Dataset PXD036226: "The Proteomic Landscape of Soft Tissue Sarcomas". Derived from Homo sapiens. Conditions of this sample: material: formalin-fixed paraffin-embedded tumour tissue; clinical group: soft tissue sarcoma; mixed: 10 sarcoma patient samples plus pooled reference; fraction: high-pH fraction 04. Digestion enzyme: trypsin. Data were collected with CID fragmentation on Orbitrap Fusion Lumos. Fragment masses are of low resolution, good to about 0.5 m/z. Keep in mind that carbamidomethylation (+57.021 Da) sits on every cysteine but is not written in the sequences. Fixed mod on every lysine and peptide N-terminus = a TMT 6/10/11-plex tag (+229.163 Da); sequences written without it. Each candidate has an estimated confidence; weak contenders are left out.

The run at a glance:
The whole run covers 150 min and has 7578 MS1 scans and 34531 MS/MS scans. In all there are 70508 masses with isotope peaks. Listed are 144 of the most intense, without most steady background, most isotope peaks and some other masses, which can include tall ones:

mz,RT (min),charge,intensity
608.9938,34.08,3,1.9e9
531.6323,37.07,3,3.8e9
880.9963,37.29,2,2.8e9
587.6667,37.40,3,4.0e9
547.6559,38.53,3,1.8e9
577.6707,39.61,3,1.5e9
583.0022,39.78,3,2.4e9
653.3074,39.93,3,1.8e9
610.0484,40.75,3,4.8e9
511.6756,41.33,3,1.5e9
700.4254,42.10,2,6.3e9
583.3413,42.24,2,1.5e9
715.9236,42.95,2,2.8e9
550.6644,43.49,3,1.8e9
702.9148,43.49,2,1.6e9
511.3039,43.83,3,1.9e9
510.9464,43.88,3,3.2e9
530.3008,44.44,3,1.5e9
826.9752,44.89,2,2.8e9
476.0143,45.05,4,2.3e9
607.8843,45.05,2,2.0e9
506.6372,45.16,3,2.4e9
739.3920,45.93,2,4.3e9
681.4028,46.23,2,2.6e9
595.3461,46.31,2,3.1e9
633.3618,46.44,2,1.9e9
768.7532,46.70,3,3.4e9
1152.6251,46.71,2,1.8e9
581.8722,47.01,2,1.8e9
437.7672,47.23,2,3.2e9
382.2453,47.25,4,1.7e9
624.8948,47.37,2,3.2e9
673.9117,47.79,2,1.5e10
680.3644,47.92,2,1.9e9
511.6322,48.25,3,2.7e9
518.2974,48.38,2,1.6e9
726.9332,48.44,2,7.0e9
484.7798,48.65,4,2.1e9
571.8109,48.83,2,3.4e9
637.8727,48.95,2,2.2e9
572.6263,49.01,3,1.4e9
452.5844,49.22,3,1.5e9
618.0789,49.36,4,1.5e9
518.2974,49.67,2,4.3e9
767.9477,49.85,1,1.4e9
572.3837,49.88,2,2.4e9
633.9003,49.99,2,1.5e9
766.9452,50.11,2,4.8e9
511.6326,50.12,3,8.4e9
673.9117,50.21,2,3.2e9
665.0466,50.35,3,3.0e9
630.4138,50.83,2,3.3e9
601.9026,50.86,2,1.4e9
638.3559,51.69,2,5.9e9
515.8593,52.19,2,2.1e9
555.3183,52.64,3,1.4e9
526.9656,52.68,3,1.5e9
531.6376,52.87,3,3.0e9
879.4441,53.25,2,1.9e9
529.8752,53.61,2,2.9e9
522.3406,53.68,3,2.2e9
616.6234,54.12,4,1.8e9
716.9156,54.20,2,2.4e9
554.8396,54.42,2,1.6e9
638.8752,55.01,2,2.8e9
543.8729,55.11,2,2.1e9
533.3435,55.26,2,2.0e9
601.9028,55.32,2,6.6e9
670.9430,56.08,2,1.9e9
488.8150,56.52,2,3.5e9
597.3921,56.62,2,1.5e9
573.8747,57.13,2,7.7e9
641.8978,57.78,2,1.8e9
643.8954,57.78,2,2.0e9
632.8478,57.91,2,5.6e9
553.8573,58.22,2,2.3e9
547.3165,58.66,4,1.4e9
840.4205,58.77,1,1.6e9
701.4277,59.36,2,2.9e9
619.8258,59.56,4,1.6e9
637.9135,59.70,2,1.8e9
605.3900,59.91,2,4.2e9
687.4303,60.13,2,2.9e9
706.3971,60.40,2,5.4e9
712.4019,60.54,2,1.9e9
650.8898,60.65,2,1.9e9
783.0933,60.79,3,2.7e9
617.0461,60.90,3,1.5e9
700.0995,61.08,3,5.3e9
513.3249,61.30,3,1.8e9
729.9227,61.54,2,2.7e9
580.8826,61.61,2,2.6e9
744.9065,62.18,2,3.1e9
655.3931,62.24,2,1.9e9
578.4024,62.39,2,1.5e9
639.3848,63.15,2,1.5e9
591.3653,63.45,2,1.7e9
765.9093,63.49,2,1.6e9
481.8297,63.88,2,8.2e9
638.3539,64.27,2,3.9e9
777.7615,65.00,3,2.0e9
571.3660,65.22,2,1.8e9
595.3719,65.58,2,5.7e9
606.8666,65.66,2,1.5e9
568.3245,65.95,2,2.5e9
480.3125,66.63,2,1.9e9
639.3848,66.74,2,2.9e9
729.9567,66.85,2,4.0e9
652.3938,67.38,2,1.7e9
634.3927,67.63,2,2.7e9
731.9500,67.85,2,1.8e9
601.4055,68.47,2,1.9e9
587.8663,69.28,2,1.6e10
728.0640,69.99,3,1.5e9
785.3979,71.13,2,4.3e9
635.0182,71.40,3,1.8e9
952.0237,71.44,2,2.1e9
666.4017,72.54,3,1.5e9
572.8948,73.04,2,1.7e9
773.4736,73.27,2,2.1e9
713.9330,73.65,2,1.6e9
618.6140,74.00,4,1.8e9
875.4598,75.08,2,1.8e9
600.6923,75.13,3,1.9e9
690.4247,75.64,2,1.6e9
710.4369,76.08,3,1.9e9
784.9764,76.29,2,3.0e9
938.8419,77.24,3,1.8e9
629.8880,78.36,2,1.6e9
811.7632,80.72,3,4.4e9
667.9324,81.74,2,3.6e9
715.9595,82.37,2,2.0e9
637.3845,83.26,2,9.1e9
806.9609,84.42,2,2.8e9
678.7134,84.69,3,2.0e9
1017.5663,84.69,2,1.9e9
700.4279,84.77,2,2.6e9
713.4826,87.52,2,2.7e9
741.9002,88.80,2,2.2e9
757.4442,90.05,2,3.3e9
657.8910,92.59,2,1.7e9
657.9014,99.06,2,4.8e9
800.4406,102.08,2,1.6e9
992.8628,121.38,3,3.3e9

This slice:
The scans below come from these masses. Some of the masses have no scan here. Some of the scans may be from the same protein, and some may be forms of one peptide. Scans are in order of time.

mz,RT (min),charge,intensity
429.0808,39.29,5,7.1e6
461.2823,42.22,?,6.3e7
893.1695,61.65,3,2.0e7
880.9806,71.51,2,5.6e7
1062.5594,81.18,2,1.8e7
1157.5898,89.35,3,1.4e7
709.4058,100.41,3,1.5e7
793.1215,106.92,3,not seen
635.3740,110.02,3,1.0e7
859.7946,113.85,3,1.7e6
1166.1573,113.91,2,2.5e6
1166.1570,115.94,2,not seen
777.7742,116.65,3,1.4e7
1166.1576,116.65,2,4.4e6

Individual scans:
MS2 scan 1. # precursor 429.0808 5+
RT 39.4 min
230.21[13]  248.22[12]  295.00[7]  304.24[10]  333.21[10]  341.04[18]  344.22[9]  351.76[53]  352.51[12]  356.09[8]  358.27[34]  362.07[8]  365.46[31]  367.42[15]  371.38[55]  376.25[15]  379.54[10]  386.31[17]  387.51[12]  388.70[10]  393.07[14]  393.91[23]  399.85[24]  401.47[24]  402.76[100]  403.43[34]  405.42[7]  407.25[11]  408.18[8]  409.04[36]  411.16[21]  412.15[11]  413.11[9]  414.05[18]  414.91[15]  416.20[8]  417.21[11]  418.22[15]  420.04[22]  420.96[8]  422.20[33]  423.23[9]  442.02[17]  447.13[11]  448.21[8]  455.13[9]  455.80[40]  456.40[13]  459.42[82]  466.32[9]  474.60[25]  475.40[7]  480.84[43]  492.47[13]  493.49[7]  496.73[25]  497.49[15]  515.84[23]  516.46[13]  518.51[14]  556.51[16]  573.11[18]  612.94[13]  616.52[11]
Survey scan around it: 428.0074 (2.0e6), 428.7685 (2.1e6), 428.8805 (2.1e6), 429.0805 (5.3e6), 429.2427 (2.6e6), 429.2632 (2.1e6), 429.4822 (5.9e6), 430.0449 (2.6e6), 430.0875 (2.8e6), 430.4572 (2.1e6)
Proposed peptide: KDAHSNLLAKK 99%
Protein: Protein NipSnap homolog 2 (NIPSNAP2, O75323)
Peaks accounted for:
  376.25 y1
  459.42 y4^2
  515.84 y5^2
  573.11 y6^2
  616.52 y7^2
  480.84 y9^3
  351.76 b2^2
  455.80 b4^2
  556.51 b6^2
  371.38 b6^3
  612.94 b7^2
  409.04 b7^3
  358.27 y1-H2O

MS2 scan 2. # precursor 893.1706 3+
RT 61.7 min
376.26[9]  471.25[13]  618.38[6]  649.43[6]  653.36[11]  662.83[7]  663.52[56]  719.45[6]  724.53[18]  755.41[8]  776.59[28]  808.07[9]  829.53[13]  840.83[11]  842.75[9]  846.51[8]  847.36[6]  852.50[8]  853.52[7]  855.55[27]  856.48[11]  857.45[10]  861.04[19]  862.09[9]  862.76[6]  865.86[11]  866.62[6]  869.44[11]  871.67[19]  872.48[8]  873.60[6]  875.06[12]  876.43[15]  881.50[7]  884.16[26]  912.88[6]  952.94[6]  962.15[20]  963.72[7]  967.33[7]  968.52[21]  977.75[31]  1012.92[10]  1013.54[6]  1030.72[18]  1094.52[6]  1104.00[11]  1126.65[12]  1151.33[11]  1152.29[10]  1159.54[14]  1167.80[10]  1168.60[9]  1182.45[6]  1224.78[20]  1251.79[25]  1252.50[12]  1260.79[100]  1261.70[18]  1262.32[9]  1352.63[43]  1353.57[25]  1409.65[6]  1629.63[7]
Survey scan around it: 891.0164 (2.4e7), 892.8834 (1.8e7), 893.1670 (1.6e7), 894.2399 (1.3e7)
Proposed peptide: LQFHNVKPECLEAYNK 99%
Protein: Protein NipSnap homolog 2 (NIPSNAP2, O75323)
Peaks accounted for:
  376.26 y1
  653.36 y3
  724.53 y4
  1126.65 y7
  1352.63 y9
  855.55 y10^2
  962.15 y12^2
  1030.72 y13^2
  1104.00 y14^2
  471.25 b2
  618.38 b3
  755.41 b4
  869.44 b5
  968.52 b6
  663.52 b7^2
  776.59 b9^2
  912.88 b11^2
  977.75 b12^2
  1012.92 b13^2
  1094.52 b14^2
  846.51 y10-H2O^2
  952.94 y12-H2O^2
  852.50 b5-NH3
  1159.54 y15-NH3^2 or y15-H2O^2
  1353.57 y9 iso1

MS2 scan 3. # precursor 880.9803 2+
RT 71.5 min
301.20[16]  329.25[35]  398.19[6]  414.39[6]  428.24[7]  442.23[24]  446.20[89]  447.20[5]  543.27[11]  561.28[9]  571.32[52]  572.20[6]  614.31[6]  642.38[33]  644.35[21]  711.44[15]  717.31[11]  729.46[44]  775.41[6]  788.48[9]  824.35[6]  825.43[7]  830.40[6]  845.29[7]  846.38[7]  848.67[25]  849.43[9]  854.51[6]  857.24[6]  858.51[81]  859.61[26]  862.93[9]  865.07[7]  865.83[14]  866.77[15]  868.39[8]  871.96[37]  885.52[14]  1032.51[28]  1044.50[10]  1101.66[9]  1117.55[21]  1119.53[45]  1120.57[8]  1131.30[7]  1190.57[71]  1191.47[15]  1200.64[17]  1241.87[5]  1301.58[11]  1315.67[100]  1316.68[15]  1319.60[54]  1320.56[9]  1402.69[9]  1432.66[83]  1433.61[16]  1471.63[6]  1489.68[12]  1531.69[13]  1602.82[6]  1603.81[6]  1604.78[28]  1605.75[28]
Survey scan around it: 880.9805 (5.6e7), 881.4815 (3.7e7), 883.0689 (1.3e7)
Proposed peptide: VIEASFPAGVDSSPR 99%
Protein: Carbonic anhydrase 9 (CA9, Q16790)
Peaks accounted for:
  446.20 y4
  561.28 y5
  717.31 y7
  788.48 y8
  885.52 y9
  1032.51 y10
  1119.53 y11
  1190.57 y12
  1319.60 y13
  1432.66 y14
  329.25 b1
  442.23 b2
  571.32 b3
  642.38 b4
  729.46 b5
  1044.50 b8
  1101.66 b9
  1200.64 b10
  1315.67 b11
  1402.69 b12
  1489.68 b13
  428.24 y4-H2O
  868.39 y9-NH3
  1301.58 y13-H2O
  711.44 b5-H2O
  858.51 b6-H2O
  1471.63 b13-H2O
  301.20 a1
  414.39 a2
  614.31 a4
  543.27 a3 or y5-H2O
  871.96 precursor-H2O^2
  447.20 y4 iso1
  572.20 b3 iso1
  859.61 b6-H2O iso1
  1120.57 y11 iso1
  1191.47 y12 iso1
  1316.68 b11 iso1
  1320.56 y13 iso1
  1433.61 y14 iso1

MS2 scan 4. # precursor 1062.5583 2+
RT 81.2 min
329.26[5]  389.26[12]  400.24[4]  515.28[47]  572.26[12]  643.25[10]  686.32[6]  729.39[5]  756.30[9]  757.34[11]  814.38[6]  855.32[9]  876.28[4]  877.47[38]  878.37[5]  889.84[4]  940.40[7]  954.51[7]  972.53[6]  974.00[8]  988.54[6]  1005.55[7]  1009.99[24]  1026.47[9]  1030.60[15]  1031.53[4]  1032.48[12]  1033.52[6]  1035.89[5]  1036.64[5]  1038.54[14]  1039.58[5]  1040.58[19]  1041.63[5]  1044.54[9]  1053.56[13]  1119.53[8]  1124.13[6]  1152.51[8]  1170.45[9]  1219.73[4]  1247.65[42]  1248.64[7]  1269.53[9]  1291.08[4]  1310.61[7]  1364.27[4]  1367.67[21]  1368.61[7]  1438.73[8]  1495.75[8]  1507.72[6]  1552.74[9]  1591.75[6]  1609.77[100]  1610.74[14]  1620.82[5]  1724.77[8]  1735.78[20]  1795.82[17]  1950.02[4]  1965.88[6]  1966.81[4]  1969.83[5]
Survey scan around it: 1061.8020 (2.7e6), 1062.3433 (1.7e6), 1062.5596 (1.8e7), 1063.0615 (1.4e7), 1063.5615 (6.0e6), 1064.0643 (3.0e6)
Proposed peptide: VADGGGAGGTFQPYLDTLR 99%
Protein: Signal recognition particle receptor subunit beta (SRPRB, Q9Y5M8)
Peaks accounted for:
  389.26 y3
  877.47 y7
  1005.55 y8
  1152.51 y9
  1310.61 y11
  1367.67 y12
  1438.73 y13
  1495.75 y14
  1552.74 y15
  1609.77 y16
  1724.77 y17
  1795.82 y18
  329.26 b1
  400.24 b2
  515.28 b3
  572.26 b4
  686.32 b6
  757.34 b7
  814.38 b8
  972.53 b10
  1119.53 b11
  1247.65 b12
  1507.72 b14
  1620.82 b15
  1735.78 b16
  1950.02 b18
  988.54 y8-NH3
  1591.75 y16-H2O
  954.51 b10-H2O
  729.39 a7
  1053.56 precursor-H2O^2
  878.37 y7 iso1
  1248.64 b12 iso1
  1368.61 y12 iso1
  1610.74 y16 iso1

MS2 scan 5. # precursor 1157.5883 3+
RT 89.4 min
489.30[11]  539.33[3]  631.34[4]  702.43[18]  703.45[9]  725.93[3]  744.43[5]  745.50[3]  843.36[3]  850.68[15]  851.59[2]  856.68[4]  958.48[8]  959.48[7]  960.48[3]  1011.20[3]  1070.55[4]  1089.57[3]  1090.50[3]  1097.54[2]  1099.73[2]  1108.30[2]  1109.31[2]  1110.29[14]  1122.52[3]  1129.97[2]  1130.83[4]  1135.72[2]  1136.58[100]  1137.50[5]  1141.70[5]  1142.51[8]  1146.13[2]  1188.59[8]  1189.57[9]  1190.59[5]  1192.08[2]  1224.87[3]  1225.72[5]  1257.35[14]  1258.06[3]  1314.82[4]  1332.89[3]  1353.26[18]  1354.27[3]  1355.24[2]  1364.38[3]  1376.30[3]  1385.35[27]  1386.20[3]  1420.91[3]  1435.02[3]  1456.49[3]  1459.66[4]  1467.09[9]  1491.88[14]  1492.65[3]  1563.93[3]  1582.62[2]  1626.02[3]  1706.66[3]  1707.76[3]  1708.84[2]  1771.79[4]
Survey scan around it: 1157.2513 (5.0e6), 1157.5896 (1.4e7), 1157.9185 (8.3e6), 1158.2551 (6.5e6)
Proposed peptide: unassigned

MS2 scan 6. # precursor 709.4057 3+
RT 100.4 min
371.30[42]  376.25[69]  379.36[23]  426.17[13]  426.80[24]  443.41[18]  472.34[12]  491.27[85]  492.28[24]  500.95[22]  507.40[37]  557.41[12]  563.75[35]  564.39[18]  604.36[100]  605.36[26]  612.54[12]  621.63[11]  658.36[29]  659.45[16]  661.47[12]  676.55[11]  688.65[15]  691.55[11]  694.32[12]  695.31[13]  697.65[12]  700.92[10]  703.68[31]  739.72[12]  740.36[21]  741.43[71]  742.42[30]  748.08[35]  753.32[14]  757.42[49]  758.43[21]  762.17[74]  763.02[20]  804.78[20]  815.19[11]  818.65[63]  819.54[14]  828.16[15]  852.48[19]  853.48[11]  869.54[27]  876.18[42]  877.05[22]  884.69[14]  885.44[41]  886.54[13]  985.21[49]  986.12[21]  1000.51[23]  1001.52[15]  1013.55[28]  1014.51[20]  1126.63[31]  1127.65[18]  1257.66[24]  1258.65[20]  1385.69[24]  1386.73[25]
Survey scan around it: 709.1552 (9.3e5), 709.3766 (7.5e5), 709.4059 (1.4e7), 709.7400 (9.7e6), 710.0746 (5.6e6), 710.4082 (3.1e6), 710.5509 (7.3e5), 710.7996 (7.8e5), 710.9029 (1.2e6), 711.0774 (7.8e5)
Proposed peptide: ELWVQQLMQHLDK 99%
Protein: C-C motif chemokine 21 (CCL21, O00585)
Peaks accounted for:
  376.25 y1
  491.27 y2
  604.36 y3
  741.43 y4
  371.30 y4^2
  869.54 y5
  1000.51 y6
  500.95 y6^2
  557.41 y7^2
  621.63 y8^2
  828.16 y11^2
  884.69 y12^2
  472.34 b2
  658.36 b3
  757.42 b4
  885.44 b5
  1013.55 b6
  507.40 b6^2
  1126.63 b7
  563.75 b7^2
  1257.66 b8
  1385.69 b9
  762.17 b10^2
  818.65 b11^2
  876.18 b12^2
  852.48 y5-NH3
  676.55 y9-H2O^2
  703.68 precursor-H2O^3
  492.28 y2 iso1
  605.36 y3 iso1
  659.45 b3 iso1
  742.42 y4 iso1
  758.43 b4 iso1
  853.48 y5-NH3 iso1
  886.54 b5 iso1
  1001.52 y6 iso1
  1014.51 b6 iso1
  1127.65 b7 iso1
  1258.65 b8 iso1
  1386.73 b9 iso1

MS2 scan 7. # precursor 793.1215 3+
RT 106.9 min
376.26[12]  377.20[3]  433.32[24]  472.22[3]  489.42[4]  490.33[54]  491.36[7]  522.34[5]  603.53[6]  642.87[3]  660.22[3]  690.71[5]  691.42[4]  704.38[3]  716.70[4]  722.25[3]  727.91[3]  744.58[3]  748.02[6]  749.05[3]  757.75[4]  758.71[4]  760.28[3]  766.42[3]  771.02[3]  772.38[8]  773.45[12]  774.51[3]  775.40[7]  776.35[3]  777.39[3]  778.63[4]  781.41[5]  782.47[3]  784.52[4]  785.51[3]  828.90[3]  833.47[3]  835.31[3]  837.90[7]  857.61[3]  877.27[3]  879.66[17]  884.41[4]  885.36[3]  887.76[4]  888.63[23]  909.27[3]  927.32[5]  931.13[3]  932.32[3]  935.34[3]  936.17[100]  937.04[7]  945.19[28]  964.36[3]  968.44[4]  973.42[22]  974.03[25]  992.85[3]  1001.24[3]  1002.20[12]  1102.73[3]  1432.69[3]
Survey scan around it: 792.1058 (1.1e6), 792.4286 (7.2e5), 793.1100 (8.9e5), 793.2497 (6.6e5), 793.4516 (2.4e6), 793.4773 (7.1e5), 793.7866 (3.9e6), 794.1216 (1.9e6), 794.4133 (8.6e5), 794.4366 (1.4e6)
Proposed peptide: no peptide assigned

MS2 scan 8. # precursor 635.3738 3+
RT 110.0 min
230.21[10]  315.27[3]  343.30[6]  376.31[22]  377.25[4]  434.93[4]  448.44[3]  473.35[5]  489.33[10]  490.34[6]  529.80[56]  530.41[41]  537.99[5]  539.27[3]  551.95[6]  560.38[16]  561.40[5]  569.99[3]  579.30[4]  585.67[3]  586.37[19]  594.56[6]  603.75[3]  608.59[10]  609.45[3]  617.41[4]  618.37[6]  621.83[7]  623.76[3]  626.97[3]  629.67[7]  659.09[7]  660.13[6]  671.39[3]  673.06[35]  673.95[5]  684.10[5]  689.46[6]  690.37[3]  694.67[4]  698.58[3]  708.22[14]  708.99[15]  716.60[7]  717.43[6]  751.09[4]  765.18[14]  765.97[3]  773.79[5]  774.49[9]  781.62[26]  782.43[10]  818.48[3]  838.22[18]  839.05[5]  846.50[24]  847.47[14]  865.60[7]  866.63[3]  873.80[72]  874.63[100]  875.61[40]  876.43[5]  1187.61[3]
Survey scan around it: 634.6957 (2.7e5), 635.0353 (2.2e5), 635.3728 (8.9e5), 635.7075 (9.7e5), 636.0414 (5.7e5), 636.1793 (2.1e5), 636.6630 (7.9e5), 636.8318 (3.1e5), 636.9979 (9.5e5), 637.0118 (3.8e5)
Proposed peptide: CVEDLQTIQVIK 90%
Protein: Opsin-3 (OPN3, Q9H1Y3)
Peaks accounted for:
  376.31 y1
  716.60 y4
  529.80 y7^2
  618.37 b3
  846.50 b5
  659.09 b9^2
  765.18 b11^2
  698.58 y4-H2O
  818.48 a5
  489.33 b2 or y2
  708.22 b10^2 or y10^2
  377.25 y1 iso1
  847.47 b5 iso1

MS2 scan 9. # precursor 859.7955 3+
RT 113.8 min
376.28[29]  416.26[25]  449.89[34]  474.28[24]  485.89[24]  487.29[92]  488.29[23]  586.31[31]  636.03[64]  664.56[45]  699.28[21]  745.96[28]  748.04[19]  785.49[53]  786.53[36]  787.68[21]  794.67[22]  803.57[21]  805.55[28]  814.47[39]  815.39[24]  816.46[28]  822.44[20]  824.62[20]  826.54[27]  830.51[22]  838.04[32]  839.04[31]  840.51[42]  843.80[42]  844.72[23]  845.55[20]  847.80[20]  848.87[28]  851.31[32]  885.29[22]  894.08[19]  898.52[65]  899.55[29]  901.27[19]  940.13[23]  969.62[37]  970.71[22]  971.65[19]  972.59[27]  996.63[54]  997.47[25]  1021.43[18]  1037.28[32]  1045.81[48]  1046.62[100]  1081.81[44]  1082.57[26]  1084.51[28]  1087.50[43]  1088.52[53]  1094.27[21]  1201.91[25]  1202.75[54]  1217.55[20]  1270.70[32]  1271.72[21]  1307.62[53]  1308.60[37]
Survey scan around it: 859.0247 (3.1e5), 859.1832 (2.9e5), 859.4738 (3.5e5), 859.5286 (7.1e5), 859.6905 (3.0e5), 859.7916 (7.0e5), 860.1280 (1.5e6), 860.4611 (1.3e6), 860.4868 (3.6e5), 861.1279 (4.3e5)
Proposed peptide: MLPTIIADN(deam)AGYDSADLVAQLR 90%
Protein: T-complex protein 1 subunit beta (CCT2, P78371)
Peaks accounted for:
  416.26 y3
  487.29 y4
  586.31 y5
  814.47 y7
  972.59 y9
  1087.50 y10
  1307.62 y12
  840.51 y16^2
  474.28 b2
  785.49 b5
  898.52 b6
  969.62 b7
  1084.51 b8
  1270.70 b10
  664.56 b11^2
  745.96 b12^2
  803.57 b13^2
  940.13 b16^2
  996.63 b17^2
  1081.81 b19^2
  838.04 b14-H2O^2
  488.29 y4 iso1
  815.39 y7 iso1
  899.55 b6 iso1
  970.71 b7 iso1
  1271.72 b10 iso1
  1308.60 y12 iso1

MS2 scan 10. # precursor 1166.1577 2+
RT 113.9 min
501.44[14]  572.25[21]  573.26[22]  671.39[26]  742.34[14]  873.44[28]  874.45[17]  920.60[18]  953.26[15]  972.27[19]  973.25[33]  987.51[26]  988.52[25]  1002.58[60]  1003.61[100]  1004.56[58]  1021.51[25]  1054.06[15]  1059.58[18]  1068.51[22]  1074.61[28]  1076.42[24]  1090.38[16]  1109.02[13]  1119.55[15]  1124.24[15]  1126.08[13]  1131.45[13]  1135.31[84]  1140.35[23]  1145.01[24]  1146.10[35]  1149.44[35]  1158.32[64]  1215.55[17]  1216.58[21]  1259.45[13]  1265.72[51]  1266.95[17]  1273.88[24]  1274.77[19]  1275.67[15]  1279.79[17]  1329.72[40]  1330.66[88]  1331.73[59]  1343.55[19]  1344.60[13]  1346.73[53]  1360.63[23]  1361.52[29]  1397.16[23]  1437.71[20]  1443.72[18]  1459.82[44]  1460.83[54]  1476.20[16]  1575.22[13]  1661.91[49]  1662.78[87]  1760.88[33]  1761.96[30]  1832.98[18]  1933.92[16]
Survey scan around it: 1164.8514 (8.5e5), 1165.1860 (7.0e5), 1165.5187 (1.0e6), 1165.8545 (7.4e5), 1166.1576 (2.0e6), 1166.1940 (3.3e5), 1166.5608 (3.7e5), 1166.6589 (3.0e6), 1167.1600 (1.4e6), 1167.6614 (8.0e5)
Proposed peptide: GLTAVSN(deam)NAGVDNFGLGLLLR 45%; else GLTAVSNN(deam)AGVDNFGLGLLLR 40%
Protein: Succinyl-CoA:3-ketoacid coenzyme A transferase 1, mitochondrial (OXCT1, P55809)
Peaks accounted for, assuming the first:
  1002.58 y9
  1216.58 y11
  501.44 b3
  572.25 b4
  671.39 b5
  873.44 b7
  987.51 b8
  1329.72 b12
  1443.72 b13
  1760.88 b16
  874.45 b7 iso1
  1761.96 b16 iso1

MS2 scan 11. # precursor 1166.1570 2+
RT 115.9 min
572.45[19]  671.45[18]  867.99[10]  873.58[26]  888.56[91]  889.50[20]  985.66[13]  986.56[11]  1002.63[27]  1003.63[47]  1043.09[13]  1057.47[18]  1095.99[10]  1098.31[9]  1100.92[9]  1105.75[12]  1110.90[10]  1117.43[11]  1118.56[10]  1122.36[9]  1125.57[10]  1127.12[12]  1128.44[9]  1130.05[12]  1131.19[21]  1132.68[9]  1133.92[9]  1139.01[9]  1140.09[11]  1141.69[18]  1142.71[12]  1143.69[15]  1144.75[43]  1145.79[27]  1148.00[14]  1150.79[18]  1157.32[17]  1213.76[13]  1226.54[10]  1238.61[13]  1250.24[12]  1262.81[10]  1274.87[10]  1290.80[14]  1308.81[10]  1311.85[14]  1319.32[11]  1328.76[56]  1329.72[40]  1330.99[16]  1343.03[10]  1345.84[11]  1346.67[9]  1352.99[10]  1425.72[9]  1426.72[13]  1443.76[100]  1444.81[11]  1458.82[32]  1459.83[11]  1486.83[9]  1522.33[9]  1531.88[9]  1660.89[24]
Proposed peptide: GLTAVSNNAGVDN(deam)FGLGLLLR 90%
Protein: Succinyl-CoA:3-ketoacid coenzyme A transferase 1, mitochondrial (OXCT1, P55809)
Peaks accounted for:
  888.56 y8
  1003.63 y9
  1274.87 y12
  1345.84 y13
  1459.83 y14
  1660.89 y16
  572.45 b4
  671.45 b5
  1057.47 b9
  1213.76 b11
  1328.76 b12
  1443.76 b13
  985.66 y9-H2O
  1425.72 b13-H2O
  1426.72 b13-NH3
  1157.32 precursor-H2O^2
  889.50 y8 iso1
  1329.72 b12 iso1
  1346.67 y13 iso1
  1444.81 b13 iso1

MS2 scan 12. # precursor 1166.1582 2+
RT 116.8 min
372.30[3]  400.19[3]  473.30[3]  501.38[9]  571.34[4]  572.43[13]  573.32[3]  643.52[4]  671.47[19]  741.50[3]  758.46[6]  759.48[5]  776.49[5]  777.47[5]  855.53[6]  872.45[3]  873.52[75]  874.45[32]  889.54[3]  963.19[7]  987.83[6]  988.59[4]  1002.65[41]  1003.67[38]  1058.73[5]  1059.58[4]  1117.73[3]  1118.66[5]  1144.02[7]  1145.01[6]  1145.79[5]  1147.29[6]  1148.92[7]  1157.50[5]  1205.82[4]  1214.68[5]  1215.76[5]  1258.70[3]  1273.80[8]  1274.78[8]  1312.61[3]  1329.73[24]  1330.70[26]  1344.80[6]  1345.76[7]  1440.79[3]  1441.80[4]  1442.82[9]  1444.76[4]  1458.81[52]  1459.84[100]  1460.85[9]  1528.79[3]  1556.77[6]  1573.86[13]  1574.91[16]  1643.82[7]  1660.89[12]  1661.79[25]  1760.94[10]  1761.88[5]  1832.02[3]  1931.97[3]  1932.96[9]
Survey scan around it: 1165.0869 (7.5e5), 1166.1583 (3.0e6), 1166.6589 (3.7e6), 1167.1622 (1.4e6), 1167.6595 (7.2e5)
The same precursor as scan 11. A modification may sit on another residue here, which would move the fragments between the two sites. Recurring here: that scan's b4, b5 and y16.
Proposed peptide: GLTAVSN(deam)NAGVDNFGLGLLLR 98%
Protein: Succinyl-CoA:3-ketoacid coenzyme A transferase 1, mitochondrial (OXCT1, P55809)
Peaks accounted for:
  571.34 y5
  741.50 y7
  1002.65 y9
  1117.73 y10
  1273.80 y12
  1344.80 y13
  1458.81 y14
  1573.86 y15
  1660.89 y16
  1931.97 y19
  400.19 b2
  501.38 b3
  572.43 b4
  671.47 b5
  758.46 b6
  873.52 b7
  1058.73 b9
  1214.68 b11
  1329.73 b12
  1760.94 b16
  1440.79 y14-H2O
  1441.80 y14-NH3
  1556.77 y15-NH3
  1643.82 y16-NH3
  855.53 b7-H2O
  1312.61 b12-NH3
  372.30 a2
  473.30 a3
  643.52 a5
  573.32 b4 iso1
  874.45 b7 iso1
  1059.58 b9 iso1
  1215.76 b11 iso1
  1574.91 y15 iso1
  1761.88 b16 iso1

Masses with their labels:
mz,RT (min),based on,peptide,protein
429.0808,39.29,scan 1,KDAHSNLLAKK,NIPSNAP2
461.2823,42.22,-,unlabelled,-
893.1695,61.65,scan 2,LQFHNVKPECLEAYNK,NIPSNAP2
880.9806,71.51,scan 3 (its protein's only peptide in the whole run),VIEASFPAGVDSSPR,CA9 (rests on one peptide)
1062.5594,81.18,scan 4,VADGGGAGGTFQPYLDTLR,SRPRB
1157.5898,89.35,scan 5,unlabelled,-
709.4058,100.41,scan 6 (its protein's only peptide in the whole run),ELWVQQLMQHLDK,CCL21 (rests on one peptide)
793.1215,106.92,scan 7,unlabelled,-
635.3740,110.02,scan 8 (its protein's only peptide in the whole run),CVEDLQTIQVIK,OPN3 (rests on one peptide)
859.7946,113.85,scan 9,MLPTIIADN(deam)AGYDSADLVAQLR,CCT2
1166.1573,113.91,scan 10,GLTAVSN(deam)NAGVDNFGLGLLLR (site uncertain),OXCT1
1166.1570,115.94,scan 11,GLTAVSNNAGVDN(deam)FGLGLLLR,OXCT1
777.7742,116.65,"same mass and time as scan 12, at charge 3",GLTAVSN(deam)NAGVDNFGLGLLLR,OXCT1
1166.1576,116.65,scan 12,GLTAVSN(deam)NAGVDNFGLGLLLR,OXCT1

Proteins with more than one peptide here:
- Scans 1 and 2: 2 peptides of Protein NipSnap homolog 2 (NIPSNAP2, O75323). These scans cover residues 58-68 and 76-91 of its 286 residues.